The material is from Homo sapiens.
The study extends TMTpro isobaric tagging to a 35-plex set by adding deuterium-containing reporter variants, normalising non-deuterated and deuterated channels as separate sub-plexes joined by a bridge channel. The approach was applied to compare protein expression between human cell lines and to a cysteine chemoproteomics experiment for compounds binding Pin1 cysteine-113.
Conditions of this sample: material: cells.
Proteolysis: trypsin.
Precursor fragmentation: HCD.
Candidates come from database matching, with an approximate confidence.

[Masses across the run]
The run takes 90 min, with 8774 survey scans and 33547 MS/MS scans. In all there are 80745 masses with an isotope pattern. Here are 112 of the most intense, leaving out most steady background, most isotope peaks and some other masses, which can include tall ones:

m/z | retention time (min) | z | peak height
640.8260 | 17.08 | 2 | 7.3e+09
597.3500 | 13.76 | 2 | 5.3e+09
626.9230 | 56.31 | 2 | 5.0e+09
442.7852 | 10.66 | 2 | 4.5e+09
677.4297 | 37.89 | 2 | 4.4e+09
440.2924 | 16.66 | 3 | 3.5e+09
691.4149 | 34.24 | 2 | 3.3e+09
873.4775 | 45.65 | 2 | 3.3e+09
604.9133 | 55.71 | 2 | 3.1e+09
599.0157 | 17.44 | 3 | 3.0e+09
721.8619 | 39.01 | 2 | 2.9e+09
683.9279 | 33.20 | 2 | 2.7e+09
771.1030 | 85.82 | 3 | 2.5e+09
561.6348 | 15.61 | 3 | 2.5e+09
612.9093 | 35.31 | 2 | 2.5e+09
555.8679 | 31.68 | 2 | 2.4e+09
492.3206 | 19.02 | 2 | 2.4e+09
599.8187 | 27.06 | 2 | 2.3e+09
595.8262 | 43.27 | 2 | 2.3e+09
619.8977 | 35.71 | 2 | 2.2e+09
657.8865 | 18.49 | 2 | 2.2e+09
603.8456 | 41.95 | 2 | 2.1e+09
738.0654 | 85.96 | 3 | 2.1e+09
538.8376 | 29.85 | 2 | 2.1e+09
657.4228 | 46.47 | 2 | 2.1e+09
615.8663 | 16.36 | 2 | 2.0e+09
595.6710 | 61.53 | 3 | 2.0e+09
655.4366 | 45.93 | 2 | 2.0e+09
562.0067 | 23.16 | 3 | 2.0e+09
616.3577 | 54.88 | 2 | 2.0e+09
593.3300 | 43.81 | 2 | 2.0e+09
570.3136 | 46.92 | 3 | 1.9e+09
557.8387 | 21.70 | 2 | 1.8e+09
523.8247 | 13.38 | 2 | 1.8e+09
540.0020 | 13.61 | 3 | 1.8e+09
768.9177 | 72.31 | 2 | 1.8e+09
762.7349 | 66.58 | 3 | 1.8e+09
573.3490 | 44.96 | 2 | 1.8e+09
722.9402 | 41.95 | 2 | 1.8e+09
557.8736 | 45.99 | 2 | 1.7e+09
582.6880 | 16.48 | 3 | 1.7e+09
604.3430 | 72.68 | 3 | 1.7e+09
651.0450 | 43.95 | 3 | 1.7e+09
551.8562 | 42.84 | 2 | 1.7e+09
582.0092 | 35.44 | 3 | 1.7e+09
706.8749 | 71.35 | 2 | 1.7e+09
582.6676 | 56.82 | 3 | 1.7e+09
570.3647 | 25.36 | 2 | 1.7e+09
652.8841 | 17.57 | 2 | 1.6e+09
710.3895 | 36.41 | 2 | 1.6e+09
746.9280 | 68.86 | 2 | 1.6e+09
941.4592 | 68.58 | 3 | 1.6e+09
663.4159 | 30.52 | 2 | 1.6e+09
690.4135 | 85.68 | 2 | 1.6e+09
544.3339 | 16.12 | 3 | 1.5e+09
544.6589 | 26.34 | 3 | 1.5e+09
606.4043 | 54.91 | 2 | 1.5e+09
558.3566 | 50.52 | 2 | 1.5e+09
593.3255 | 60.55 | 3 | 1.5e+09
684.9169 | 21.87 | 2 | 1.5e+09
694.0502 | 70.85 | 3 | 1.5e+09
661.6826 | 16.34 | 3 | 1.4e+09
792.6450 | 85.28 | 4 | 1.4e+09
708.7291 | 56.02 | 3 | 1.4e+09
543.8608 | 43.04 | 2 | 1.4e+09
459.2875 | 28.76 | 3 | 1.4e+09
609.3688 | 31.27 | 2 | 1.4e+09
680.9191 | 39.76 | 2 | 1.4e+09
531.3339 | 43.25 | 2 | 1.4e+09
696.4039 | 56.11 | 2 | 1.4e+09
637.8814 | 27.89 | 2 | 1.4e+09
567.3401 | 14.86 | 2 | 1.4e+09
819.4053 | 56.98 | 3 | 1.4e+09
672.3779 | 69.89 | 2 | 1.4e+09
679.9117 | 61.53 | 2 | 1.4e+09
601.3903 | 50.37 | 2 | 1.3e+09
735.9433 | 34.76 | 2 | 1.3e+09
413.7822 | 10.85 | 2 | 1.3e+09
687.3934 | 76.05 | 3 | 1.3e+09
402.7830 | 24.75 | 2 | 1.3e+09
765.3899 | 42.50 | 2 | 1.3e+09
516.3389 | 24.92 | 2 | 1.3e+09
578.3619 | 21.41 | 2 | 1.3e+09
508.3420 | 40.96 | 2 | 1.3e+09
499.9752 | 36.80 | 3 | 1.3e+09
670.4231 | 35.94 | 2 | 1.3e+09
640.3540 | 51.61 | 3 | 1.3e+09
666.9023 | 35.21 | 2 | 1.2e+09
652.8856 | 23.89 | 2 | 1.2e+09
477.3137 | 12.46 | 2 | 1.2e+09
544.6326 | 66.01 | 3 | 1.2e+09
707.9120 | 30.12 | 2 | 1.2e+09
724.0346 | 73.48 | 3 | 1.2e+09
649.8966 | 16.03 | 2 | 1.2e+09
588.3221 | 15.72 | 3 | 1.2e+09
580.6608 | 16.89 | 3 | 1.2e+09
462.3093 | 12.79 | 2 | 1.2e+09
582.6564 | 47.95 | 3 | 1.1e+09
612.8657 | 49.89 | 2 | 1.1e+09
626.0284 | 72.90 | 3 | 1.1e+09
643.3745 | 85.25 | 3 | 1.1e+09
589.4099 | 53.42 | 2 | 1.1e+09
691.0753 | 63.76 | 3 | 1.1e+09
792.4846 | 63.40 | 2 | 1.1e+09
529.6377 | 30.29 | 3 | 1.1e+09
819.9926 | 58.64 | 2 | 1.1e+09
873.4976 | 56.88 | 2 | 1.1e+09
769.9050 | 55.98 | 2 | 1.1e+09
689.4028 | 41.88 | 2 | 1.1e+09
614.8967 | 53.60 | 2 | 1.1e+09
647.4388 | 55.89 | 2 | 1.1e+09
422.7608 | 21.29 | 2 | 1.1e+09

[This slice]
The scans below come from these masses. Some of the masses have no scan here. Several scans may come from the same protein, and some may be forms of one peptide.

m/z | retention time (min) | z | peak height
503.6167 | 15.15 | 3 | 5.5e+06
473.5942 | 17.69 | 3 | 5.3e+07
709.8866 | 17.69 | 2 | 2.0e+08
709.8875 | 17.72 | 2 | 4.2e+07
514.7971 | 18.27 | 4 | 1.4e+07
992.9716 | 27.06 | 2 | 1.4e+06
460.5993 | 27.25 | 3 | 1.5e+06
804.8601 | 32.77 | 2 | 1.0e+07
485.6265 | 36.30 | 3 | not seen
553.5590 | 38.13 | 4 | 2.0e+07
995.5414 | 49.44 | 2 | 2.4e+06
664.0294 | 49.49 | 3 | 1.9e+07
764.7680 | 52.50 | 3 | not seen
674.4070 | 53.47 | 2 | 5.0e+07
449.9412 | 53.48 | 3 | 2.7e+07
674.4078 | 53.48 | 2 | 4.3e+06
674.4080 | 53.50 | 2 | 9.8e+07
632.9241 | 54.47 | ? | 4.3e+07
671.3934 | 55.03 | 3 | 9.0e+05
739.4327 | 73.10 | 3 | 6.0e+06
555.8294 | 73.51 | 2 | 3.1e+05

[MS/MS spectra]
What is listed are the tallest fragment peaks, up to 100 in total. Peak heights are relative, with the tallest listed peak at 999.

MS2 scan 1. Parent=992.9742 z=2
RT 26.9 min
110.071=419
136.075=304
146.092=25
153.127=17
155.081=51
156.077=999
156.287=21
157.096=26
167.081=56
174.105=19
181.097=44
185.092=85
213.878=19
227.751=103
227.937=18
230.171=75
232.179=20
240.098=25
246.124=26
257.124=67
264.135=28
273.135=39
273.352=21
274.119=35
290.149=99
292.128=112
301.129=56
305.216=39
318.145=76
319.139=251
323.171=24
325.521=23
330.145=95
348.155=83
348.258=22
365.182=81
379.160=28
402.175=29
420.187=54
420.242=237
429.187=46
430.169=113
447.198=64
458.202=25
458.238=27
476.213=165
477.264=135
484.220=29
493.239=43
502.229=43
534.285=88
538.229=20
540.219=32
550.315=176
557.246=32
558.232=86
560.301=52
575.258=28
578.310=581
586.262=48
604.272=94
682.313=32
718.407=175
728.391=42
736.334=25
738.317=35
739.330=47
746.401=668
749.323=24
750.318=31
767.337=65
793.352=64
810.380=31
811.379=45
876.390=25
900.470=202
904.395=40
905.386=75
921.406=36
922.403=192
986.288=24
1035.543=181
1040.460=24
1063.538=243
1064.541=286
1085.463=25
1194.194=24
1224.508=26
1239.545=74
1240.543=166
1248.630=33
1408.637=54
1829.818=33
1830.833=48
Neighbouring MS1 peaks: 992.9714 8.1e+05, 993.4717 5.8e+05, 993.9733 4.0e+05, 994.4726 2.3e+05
Possible peptides:
#1 (tmtpro)-DGTPAPGYPSYQQYH [99%]
Peak labels:
y1+: 156.077
y2+: 319.139
y3+: 447.198
y4+: 575.258
y5+: 738.317
y7+: 922.403
y8+: 1085.463
y10+: 1239.545
b1+: 420.242
b2+: 477.264
b3+: 578.310
b5+: 746.401
b7+: 900.470
b8+: 1063.538
y2-H2O+: 301.129
y3-H2O+: 429.187
y3-NH3+: 430.169
y4-H2O+: 557.246
y4-NH3+: 558.232
y7-H2O+: 904.395
y7-NH3+: 905.386
b3-H2O+: 560.301
b5-H2O+: 728.391
a3+: 550.315
a5+: 718.407
a8+: 1035.543
internal PG: 155.081
internal PS-CO: 157.096
internal PS-H2O: 167.081
internal PS: 185.092
internal QQ: 257.124
internal YQ-CO: 264.135
internal YQ: 292.128
internal PGY: 318.145
internal PAPG: 323.171
internal YPS-H2O: 330.145
internal YPS: 348.155
internal SYQ: 379.160
internal YQQ: 420.187
internal PSYQ: 476.213
internal PGYPS: 502.229
internal PSYQQ: 604.272
internal PSYQQY: 767.337
immonium H: 110.071
immonium Y: 136.075
tag ion: 305.216
b8+ iso1: 1064.541

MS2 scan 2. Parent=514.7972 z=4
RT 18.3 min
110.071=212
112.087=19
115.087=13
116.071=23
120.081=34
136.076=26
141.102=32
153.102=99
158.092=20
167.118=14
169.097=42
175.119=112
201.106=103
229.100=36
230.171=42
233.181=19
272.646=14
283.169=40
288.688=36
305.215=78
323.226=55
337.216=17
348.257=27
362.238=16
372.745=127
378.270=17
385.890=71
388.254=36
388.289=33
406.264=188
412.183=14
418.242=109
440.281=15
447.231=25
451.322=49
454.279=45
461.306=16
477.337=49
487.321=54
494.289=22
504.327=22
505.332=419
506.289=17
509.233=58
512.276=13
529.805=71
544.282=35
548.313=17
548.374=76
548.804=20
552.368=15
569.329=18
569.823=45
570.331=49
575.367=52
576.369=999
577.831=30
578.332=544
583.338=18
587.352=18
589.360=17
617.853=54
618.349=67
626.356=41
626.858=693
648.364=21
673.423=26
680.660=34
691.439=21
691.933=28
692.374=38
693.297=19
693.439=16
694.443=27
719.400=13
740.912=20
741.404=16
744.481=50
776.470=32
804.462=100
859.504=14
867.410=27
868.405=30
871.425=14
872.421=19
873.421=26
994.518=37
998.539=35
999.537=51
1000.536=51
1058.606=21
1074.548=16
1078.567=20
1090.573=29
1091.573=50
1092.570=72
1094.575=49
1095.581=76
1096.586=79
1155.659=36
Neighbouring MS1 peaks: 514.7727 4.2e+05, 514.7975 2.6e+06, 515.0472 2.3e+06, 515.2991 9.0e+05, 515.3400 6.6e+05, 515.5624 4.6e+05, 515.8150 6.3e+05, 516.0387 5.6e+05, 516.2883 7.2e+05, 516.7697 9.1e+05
Possible peptides:
#1 (tmtpro)-TVAPMPPAQDHK(tmtpro)R [99%]
Peak labels:
y1+: 175.119
y3+: 744.481
y3++: 372.745
y4+: 859.504
y5++: 494.289
y6+: 1058.606
y6++: 529.805
y7+: 1155.659
y7++: 578.332
y7+++: 385.890
y8++: 626.858
y8+++: 418.242
y9++: 692.374
y10++: 740.912
b1+: 406.264
b2+: 505.332
b3+: 576.369
b4+: 673.423
b5+: 804.462
y1-NH3+: 158.092
y7-H2O++: 569.329
y7-NH3++: 569.823
y8-H2O++: 617.853
y8-NH3++: 618.349
b2-H2O+: 487.321
a1+: 378.270
a2+: 477.337
a3+: 548.374
a5+: 776.470
internal AP-CO: 141.102
internal AP: 169.097
internal PM-CO: 201.106
internal PM: 229.100
internal PAQD: 412.183
internal PPAQD: 509.233
immonium H: 110.071
immonium R-NH3: 112.087
tag ion: 305.215

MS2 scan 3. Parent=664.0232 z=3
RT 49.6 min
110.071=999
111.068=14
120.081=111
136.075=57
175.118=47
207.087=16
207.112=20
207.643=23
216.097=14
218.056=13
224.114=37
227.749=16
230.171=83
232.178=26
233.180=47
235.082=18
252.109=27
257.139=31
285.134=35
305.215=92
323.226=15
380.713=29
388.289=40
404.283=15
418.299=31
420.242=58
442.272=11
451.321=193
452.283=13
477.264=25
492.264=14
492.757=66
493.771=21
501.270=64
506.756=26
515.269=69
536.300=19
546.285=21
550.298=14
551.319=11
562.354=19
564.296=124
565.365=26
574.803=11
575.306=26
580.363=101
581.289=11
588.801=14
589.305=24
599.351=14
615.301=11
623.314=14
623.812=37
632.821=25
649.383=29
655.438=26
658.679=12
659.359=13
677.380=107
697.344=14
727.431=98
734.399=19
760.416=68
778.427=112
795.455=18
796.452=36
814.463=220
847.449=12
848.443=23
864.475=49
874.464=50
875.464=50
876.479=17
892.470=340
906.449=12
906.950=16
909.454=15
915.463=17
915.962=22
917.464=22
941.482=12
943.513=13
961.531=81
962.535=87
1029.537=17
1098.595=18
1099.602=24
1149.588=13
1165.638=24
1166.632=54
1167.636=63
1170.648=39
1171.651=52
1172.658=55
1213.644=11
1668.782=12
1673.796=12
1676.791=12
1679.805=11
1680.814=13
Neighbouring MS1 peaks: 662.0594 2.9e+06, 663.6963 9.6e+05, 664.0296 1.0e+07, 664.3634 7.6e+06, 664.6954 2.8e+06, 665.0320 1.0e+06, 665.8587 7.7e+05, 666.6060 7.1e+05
Possible peptides:
#1 (tmtpro)-N(deam)GSLTNHFSFEK(tmtpro) [99%]
Peak labels:
y1+: 451.321
y2+: 580.363
y3+: 727.431
y4+: 814.463
y5+: 961.531
y6+: 1098.595
b1+: 420.242
b2+: 477.264
b3+: 564.296
b4+: 677.380
b5+: 778.427
b6+: 892.470
b7+: 1029.537
b7++: 515.269
b8++: 588.801
y2-H2O+: 562.354
y4-H2O+: 796.452
b3-H2O+: 546.285
b5-H2O+: 760.416
b6-H2O+: 874.464
b7-NH3++: 506.756
b9-H2O++: 623.314
b10-NH3++: 697.344
a3+: 536.300
a4+: 649.383
a6+: 864.475
internal TN: 216.097
internal NH-CO: 224.114
internal NH: 252.109
internal HF-CO: 257.139
internal HF: 285.134
immonium H: 110.071
immonium F: 120.081
tag ion: 305.215
b6-H2O+ iso1: 875.464
y5+ iso1: 962.535
y6+ iso1: 1099.602

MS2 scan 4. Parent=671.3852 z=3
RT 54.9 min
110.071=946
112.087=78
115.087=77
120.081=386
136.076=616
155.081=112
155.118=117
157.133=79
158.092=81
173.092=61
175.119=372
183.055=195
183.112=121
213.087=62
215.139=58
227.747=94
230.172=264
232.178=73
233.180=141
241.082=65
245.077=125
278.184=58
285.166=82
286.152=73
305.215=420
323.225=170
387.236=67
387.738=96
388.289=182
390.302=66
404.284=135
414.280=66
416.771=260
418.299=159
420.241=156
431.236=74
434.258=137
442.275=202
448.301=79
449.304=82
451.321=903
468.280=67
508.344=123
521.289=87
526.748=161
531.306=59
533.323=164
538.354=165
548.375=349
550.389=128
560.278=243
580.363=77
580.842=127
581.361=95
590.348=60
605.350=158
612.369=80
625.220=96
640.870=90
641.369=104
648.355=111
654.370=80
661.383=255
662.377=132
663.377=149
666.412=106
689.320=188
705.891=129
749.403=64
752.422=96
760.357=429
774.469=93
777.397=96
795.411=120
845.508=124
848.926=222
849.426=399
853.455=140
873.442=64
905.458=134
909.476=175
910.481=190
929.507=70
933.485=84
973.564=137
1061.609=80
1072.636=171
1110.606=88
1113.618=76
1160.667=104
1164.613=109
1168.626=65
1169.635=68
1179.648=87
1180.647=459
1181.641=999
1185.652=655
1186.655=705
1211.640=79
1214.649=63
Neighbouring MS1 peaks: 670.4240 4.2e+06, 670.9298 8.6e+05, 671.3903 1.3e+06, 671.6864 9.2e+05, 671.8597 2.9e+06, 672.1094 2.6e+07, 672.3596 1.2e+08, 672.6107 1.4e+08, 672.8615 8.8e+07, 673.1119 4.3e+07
Possible peptides: no reliable match

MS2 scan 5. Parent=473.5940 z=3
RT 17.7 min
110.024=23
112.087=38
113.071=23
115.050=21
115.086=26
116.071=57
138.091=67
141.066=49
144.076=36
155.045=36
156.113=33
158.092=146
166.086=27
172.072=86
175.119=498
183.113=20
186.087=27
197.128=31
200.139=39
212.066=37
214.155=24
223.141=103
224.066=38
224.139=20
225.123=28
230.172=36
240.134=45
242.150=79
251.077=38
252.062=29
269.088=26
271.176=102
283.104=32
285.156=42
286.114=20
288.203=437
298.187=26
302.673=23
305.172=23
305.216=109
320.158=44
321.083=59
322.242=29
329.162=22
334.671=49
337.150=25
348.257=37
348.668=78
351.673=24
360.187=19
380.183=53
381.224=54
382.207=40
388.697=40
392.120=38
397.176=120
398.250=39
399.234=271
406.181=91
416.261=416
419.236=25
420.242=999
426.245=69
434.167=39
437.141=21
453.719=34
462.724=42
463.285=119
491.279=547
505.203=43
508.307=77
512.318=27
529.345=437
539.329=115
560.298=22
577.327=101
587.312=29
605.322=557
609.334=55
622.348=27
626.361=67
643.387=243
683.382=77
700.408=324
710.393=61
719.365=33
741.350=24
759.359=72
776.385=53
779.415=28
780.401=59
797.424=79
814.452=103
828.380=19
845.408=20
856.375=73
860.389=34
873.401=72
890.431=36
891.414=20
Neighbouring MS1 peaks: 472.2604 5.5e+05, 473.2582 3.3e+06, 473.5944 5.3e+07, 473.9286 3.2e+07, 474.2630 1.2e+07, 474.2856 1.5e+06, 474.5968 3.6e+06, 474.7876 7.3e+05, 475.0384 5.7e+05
Possible peptides:
#1 (tmtpro)-DANNGNLQLR [99%]
Peak labels:
y1+: 175.119
y2+: 288.203
y3+: 416.261
y4+: 529.345
y5+: 643.387
y6+: 700.408
y7+: 814.452
b1+: 420.242
b2+: 491.279
b3+: 605.322
b4+: 719.365
b5+: 776.385
b6+: 890.431
y1-NH3+: 158.092
y2-NH3+: 271.176
y3-H2O+: 398.250
y3-NH3+: 399.234
y4-NH3+: 512.318
y5-NH3+: 626.361
y6-NH3+: 683.382
y7-NH3+: 797.424
b3-H2O+: 587.312
b5-NH3+: 759.359
b6-NH3+: 873.401
a2+: 463.285
a3+: 577.327
internal NG-CO: 144.076
internal NG: 172.072
internal AN: 186.087
internal LQ-CO: 214.155
internal LQ: 242.150
internal GNL: 285.156
internal NNG: 286.114
immonium R-NH3: 112.087
tag ion: 305.216

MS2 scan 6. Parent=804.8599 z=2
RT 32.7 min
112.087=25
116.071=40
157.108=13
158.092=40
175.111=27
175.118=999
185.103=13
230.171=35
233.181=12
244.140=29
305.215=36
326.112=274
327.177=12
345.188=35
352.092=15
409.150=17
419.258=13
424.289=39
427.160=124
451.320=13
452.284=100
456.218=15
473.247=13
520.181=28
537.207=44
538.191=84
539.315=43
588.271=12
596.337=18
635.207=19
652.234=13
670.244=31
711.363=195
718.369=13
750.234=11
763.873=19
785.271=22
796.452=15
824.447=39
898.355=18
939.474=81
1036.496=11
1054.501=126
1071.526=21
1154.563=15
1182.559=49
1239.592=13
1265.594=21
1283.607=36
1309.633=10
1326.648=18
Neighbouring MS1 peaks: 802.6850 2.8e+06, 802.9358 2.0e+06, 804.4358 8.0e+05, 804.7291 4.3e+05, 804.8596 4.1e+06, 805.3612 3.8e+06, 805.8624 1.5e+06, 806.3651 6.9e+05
Possible peptides:
#1 (tmtpro)-FSGDLDDQTC(triox)R [90%]
Peak labels:
y1+: 175.118
y2+: 326.112
y3+: 427.160
y5+: 670.244
y6+: 785.271
y7+: 898.355
b1+: 452.284
b2+: 539.315
b3+: 596.337
b4+: 711.363
b5+: 824.447
b6+: 939.474
b7+: 1054.501
b8+: 1182.559
b9+: 1283.607
y1-H2O+: 157.108
y1-NH3+: 158.092
y3-H2O+: 409.150
y4-H2O+: 537.207
y4-NH3+: 538.191
y5-H2O+: 652.234
b7-H2O+: 1036.496
b9-H2O+: 1265.594
a1+: 424.289
a5+: 796.452
a8+: 1154.563
immonium R-NH3: 112.087
tag ion: 305.215

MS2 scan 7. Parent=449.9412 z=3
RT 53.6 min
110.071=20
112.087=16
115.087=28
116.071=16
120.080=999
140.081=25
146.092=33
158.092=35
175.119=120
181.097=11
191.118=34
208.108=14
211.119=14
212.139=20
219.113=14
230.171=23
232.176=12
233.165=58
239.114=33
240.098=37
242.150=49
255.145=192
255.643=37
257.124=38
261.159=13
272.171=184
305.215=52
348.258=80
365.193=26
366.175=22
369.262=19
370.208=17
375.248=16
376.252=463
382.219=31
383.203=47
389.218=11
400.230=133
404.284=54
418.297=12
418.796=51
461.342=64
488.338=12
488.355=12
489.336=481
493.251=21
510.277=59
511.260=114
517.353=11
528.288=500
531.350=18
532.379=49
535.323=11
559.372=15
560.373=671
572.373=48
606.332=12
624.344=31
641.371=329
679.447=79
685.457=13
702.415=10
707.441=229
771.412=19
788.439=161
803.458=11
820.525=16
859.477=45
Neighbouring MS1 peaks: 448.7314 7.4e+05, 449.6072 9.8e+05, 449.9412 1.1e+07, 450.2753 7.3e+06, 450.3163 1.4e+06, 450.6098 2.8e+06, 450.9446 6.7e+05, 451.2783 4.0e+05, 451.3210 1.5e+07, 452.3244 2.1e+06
Possible peptides:
#1 (tmtpro)-AIAFLQQPR [99%]
Peak labels:
y1+: 175.119
y2+: 272.171
y3+: 400.230
y4+: 528.288
y5+: 641.371
y6+: 788.439
y7+: 859.477
b1+: 376.252
b2+: 489.336
b3+: 560.373
b4+: 707.441
b5+: 820.525
y1-NH3+: 158.092
y2-NH3+: 255.145
y3-H2O+: 382.219
y3-NH3+: 383.203
y4-H2O+: 510.277
y4-NH3+: 511.260
y5-NH3+: 624.344
y6-NH3+: 771.412
a1+: 348.258
a2+: 461.342
a3+: 532.379
a4+: 679.447
internal AF-CO: 191.118
internal AF: 219.113
internal FL-CO: 233.165
internal LQ: 242.150
internal QQ: 257.124
internal FL: 261.159
internal LQQ: 370.208
internal FLQ: 389.218
immonium R-NH3: 112.087
immonium F: 120.080
tag ion: 305.215

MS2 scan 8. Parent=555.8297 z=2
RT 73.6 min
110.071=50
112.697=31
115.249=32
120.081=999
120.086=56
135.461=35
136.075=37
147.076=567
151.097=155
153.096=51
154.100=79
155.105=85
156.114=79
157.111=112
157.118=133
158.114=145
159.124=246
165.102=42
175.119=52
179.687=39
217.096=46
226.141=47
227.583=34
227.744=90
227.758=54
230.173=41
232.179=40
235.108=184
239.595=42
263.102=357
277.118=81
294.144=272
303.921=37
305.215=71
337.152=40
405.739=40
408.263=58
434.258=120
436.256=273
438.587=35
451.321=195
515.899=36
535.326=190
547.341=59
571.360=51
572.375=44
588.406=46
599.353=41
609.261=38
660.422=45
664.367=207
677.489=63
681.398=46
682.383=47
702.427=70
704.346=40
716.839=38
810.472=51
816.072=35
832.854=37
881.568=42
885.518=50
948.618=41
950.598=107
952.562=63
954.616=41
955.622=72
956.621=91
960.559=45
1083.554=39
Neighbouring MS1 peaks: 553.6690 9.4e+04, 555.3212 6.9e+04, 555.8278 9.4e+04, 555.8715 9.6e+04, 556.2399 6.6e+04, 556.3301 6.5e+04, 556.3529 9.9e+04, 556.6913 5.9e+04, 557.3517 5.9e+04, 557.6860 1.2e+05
Possible peptides: unidentified

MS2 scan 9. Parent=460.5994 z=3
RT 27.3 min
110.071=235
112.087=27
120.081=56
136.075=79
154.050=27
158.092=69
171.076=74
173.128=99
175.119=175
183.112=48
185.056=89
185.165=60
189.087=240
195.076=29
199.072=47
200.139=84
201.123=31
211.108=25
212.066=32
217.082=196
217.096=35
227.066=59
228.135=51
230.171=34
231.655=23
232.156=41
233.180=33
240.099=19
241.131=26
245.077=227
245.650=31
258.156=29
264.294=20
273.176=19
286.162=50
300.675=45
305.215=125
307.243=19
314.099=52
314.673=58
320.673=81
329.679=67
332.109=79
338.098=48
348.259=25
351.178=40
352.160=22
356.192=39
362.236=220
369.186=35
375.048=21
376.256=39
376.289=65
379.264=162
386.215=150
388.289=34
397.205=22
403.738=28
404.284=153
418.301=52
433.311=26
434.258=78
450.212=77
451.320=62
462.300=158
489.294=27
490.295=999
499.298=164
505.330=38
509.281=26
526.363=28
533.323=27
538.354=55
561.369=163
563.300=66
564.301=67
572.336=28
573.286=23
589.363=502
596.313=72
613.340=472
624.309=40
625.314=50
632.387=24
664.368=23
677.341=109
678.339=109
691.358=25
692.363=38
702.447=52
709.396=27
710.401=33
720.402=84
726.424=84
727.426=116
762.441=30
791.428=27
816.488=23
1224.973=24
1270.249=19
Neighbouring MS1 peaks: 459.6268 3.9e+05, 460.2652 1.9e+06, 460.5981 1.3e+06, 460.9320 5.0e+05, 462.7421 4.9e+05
Possible peptides:
#1 (tmtpro)-GQVLNIQM(ox)R picked at isotope +1 [99%]
Peak labels:
y1+: 175.119
y3+: 450.212
y4+: 563.300
y5+: 677.341
y8++: 509.281
b1+: 362.236
b2+: 490.295
b3+: 589.363
b4+: 702.447
b5+: 816.488
y1-NH3+: 158.092
y2-CH4SO+: 258.156
y3-CH4SO+: 386.215
y3-NH3++: 217.096
y4-CH4SO+: 499.298
y5-CH4SO+: 613.340
y6-CH4SO+: 726.424
b3-NH3+: 572.336
a2+: 462.300
a3+: 561.369
internal NIQ: 356.192
immonium R-NH3: 112.087
tag ion: 305.215
y4+ iso1: 564.301
y5+ iso1: 678.339
y6-CH4SO+ iso1: 727.426

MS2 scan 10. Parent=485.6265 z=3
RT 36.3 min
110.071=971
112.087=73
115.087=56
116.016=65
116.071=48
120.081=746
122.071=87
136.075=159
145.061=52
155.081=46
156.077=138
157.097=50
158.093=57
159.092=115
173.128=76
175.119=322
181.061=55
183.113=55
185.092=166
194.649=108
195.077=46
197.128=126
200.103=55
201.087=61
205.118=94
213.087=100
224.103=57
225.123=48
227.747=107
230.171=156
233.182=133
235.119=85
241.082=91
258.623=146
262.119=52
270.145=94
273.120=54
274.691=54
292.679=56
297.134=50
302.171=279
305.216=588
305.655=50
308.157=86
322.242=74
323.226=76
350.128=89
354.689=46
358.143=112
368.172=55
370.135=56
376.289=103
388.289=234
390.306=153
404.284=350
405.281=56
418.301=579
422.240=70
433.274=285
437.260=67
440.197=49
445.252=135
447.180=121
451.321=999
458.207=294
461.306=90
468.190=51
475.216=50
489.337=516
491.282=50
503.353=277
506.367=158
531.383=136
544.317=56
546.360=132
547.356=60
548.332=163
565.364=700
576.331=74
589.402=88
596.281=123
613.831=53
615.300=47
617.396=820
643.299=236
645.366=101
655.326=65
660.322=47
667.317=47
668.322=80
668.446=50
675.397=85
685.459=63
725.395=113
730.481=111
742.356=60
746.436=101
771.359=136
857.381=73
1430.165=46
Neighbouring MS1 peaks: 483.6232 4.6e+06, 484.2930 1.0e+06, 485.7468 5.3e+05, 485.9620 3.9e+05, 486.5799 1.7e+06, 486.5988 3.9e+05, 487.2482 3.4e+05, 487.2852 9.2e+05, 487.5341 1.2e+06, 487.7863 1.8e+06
Possible peptides:
#1 (tmtpro)-IAQLC(cam)NK(tmtpro) [98%]
Peak labels:
y1+: 451.321
y2+: 565.364
y3+: 725.395
b1+: 418.301
b2+: 489.337
b3+: 617.396
b4+: 730.481
y2-H2O+: 547.356
y3-NH3++: 354.689
a1+: 390.306
a3+: 589.402
tag ion: 305.216

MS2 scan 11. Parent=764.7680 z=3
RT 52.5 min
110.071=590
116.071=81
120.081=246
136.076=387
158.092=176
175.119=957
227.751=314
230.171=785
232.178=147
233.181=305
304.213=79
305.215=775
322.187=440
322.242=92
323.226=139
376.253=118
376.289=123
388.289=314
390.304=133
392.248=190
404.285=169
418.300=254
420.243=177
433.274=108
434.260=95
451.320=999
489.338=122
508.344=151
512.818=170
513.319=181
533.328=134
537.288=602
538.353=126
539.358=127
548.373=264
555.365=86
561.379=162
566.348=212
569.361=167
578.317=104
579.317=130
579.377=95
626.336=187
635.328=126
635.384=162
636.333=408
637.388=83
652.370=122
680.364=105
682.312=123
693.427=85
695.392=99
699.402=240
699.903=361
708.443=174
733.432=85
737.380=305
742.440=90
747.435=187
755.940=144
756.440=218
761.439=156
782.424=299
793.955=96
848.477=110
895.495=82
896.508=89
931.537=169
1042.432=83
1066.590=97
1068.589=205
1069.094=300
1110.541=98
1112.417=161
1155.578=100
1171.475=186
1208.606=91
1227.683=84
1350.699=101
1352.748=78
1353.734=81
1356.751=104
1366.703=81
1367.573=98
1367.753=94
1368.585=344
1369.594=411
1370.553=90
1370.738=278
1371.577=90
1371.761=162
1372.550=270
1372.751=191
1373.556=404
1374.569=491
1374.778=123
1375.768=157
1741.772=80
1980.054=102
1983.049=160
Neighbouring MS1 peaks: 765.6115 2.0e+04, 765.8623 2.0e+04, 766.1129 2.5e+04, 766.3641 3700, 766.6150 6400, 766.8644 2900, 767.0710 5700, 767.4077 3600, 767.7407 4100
Possible peptides:
#1 (tmtpro)-SK(tmtpro)AELMEISEDK(tmtpro) [90%]
Peak labels:
y1+: 451.320
y2+: 566.348
y3+: 695.392
y4+: 782.424
y5+: 895.495
y7+: 1155.578
b1+: 392.248
b4++: 512.818
b5++: 569.361
b7++: 699.402
b8++: 755.940
b8-NH3++: 747.435
tag ion: 305.215
b4++ iso1: 513.319
b7++ iso1: 699.903
b8++ iso1: 756.440

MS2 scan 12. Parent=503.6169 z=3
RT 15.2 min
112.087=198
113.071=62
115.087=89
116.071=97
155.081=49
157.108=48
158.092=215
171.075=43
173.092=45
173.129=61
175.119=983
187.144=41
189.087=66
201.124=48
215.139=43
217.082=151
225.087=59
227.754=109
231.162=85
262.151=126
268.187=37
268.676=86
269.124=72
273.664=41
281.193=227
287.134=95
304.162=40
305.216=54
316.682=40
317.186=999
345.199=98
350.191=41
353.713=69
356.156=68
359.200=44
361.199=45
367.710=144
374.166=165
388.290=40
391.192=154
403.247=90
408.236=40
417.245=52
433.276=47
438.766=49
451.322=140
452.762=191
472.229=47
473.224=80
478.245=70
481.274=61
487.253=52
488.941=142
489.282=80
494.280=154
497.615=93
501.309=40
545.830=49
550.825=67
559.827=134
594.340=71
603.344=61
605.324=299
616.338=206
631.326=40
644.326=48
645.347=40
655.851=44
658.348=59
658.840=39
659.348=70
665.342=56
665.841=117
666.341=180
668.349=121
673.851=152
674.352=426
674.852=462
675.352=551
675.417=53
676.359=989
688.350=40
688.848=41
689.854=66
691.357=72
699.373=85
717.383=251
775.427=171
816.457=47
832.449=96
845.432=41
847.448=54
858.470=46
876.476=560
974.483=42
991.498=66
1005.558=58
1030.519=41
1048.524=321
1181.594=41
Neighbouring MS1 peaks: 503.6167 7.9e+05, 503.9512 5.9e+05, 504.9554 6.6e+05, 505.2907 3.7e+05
Possible peptides:
#1 (tmtpro)-RGDTVATLSER [99%]
Peak labels:
y1+: 175.119
y2+: 304.162
y3+: 391.192
y5+: 605.324
y6+: 676.359
y7+: 775.427
y8+: 876.476
y9+: 991.498
y10+: 1048.524
b1++: 231.162
b3++: 317.186
b4++: 367.710
b5++: 417.245
b6++: 452.762
b7+: 1005.558
b8++: 559.827
b9++: 603.344
y1-H2O+: 157.108
y1-NH3+: 158.092
y2-NH3+: 287.134
y3-NH3+: 374.166
y4-NH3+: 487.253
y6-H2O+: 658.348
y8-H2O+: 858.470
y9-NH3+: 974.483
y10-H2O+: 1030.519
b2-NH3+: 501.309
b3-NH3+: 616.338
b4-NH3+: 717.383
b4-NH3++: 359.200
b5-NH3+: 816.457
b5-H2O++: 408.236
b7-H2O++: 494.280
b8-H2O++: 550.825
b9-H2O++: 594.340
precursor-H2O+++: 497.615
internal AT-H2O: 155.081
internal AT: 173.092
internal TV-CO: 173.129
internal TL-CO: 187.144
internal DT-CO: 189.087
internal TV: 201.124
internal TL: 215.139
internal DT: 217.082
immonium R-NH3: 112.087
tag ion: 305.216

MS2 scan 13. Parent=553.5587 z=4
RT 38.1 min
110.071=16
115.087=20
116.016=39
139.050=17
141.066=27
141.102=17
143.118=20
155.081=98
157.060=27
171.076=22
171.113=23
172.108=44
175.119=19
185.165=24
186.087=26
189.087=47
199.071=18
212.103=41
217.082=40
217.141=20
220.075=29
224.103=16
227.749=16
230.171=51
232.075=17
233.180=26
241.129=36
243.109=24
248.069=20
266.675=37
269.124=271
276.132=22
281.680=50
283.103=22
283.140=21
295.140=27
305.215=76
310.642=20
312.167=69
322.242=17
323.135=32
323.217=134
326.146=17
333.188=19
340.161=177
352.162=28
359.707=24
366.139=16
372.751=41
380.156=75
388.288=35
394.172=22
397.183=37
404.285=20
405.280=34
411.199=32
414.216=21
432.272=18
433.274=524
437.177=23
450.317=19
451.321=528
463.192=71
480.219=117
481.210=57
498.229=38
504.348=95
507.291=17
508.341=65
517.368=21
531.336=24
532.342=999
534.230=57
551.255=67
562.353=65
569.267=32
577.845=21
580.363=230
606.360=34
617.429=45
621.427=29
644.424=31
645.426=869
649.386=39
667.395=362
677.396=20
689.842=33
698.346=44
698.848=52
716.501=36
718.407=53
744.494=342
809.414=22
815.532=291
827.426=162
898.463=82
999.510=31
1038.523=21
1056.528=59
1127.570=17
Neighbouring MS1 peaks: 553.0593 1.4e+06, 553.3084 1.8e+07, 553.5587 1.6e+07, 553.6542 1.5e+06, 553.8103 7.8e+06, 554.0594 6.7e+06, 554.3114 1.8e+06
Possible peptides:
#1 (tmtpro)-QVLVAPGNAGTAC(cam)SEK(tmtpro) picked at isotope +1 [99%]
Peak labels:
y1+: 451.321
y2+: 580.363
y3+: 667.395
y4+: 827.426
y4++: 414.216
y5+: 898.463
y6+: 999.510
y7+: 1056.528
y8+: 1127.570
y11++: 698.346
b1+: 433.274
b2+: 532.342
b3+: 645.426
b4+: 744.494
b5+: 815.532
y2-H2O+: 562.353
y2-H2O++: 281.680
y3-H2O+: 649.386
y4-H2O+: 809.414
y7-H2O+: 1038.523
a1+: 405.280
a2+: 504.348
a3+: 617.429
a4+: 716.501
internal VA-CO: 143.118
internal PG: 155.081
internal VA: 171.113
internal NA: 186.087
internal SE-CO: 189.087
internal SE-H2O: 199.071
internal SE: 217.082
internal C(cam)S-CO: 220.075
internal AC(cam): 232.075
internal GNA: 243.109
internal C(cam)S: 248.069
internal PGN: 269.124
internal APGN: 340.161
internal PGNAG: 397.183
internal PGNAGT: 498.229
tag ion: 305.215
y11++ iso1: 698.848

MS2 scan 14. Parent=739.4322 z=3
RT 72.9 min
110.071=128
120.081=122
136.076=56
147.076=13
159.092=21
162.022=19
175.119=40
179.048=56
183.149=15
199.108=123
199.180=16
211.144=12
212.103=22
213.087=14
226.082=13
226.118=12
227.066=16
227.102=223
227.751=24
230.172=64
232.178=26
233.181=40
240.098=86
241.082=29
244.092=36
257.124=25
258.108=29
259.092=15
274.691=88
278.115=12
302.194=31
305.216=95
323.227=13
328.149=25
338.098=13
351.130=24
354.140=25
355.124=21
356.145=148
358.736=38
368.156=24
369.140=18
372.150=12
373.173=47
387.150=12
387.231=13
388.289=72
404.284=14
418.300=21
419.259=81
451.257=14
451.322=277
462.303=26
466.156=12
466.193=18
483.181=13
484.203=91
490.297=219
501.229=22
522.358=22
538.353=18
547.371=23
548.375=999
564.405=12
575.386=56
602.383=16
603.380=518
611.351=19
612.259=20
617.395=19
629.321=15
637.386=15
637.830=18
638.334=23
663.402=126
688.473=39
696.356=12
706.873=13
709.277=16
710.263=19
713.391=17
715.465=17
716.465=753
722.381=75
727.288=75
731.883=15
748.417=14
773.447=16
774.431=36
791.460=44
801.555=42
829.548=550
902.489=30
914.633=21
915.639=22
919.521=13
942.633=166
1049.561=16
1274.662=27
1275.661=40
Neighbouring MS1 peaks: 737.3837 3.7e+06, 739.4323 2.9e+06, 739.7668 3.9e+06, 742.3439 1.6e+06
Possible peptides:
#1 (tmtpro)-NALLLLPEEQQDPK(tmtpro) [99%]
Peak labels:
y1+: 451.322
y2+: 548.375
y2++: 274.691
y3+: 663.402
y4+: 791.460
y5+: 919.521
y8+: 1274.662
y8++: 637.830
b1+: 419.259
b2+: 490.297
b3+: 603.380
b4+: 716.465
b5+: 829.548
b6+: 942.633
y4-H2O+: 773.447
y4-NH3+: 774.431
y4-H2O++: 387.231
y5-NH3+: 902.489
y5-H2O++: 451.257
y8-NH3++: 629.321
a2+: 462.303
a3+: 575.386
a4+: 688.473
a5+: 801.555
a6+: 914.633
internal LP-CO: 183.149
internal PE-CO: 199.108
internal LP: 211.144
internal DP: 213.087
internal PE: 227.102
internal EQ-H2O: 240.098
internal EE-H2O: 241.082
internal QD: 244.092
internal QQ: 257.124
internal EQ: 258.108
internal EE: 259.092
internal PEE: 356.145
internal EEQ-H2O: 369.140
internal QQD: 372.150
internal EEQ: 387.150
internal PEEQ: 484.203
internal PEEQQD: 727.288
tag ion: 305.216
y8++ iso1: 638.334
a6+ iso1: 915.639
y8+ iso1: 1275.661

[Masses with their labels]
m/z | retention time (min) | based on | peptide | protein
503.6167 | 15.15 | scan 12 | (tmtpro)-RGDTVATLSER | GART
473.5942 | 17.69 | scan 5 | (tmtpro)-DANNGNLQLR | SSB
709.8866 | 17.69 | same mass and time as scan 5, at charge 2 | (tmtpro)-DANNGNLQLR | SSB
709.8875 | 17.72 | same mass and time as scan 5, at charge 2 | (tmtpro)-DANNGNLQLR | SSB
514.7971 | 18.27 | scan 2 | (tmtpro)-TVAPMPPAQDHK(tmtpro)R | GART
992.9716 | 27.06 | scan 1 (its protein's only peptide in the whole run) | (tmtpro)-DGTPAPGYPSYQQYH | TIMM17B (rests on one peptide)
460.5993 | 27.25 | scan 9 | (tmtpro)-GQVLNIQM(ox)R picked at isotope +1 | SSB
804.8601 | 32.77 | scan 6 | (tmtpro)-FSGDLDDQTC(triox)R | SSB
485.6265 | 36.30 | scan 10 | (tmtpro)-IAQLC(cam)NK(tmtpro) | GART
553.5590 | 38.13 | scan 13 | (tmtpro)-QVLVAPGNAGTAC(cam)SEK(tmtpro) picked at isotope +1 | GART
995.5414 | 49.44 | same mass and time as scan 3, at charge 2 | (tmtpro)-N(deam)GSLTNHFSFEK(tmtpro) | GART
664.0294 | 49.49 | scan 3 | (tmtpro)-N(deam)GSLTNHFSFEK(tmtpro) | GART
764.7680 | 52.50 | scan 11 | (tmtpro)-SK(tmtpro)AELMEISEDK(tmtpro) | SSB
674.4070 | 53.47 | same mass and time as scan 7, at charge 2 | (tmtpro)-AIAFLQQPR | GART
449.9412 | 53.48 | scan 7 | (tmtpro)-AIAFLQQPR | GART
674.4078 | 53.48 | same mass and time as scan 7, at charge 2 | (tmtpro)-AIAFLQQPR | GART
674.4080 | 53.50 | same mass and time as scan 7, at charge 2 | (tmtpro)-AIAFLQQPR | GART
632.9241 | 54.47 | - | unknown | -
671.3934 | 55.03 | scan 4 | unknown | -
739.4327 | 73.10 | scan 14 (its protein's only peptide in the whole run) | (tmtpro)-NALLLLPEEQQDPK(tmtpro) | CNOT10 (rests on one peptide)
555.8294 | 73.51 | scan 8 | unknown | -

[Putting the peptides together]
- Scans 2, 3, 7, 10, 12 and 13: 6 peptides of Trifunctional purine biosynthetic protein adenosine-3 (GART, P22102). These scans cover residues 29-44, 208-220, 425-433, 502-508, 794-805 and 965-975 of its 1010 residues.
- Scans 5, 6, 9 and 11: 4 peptides of Lupus La protein (SSB, P05455). These scans cover residues 75-86, 135-143, 236-246 and 288-297 of its 408 residues.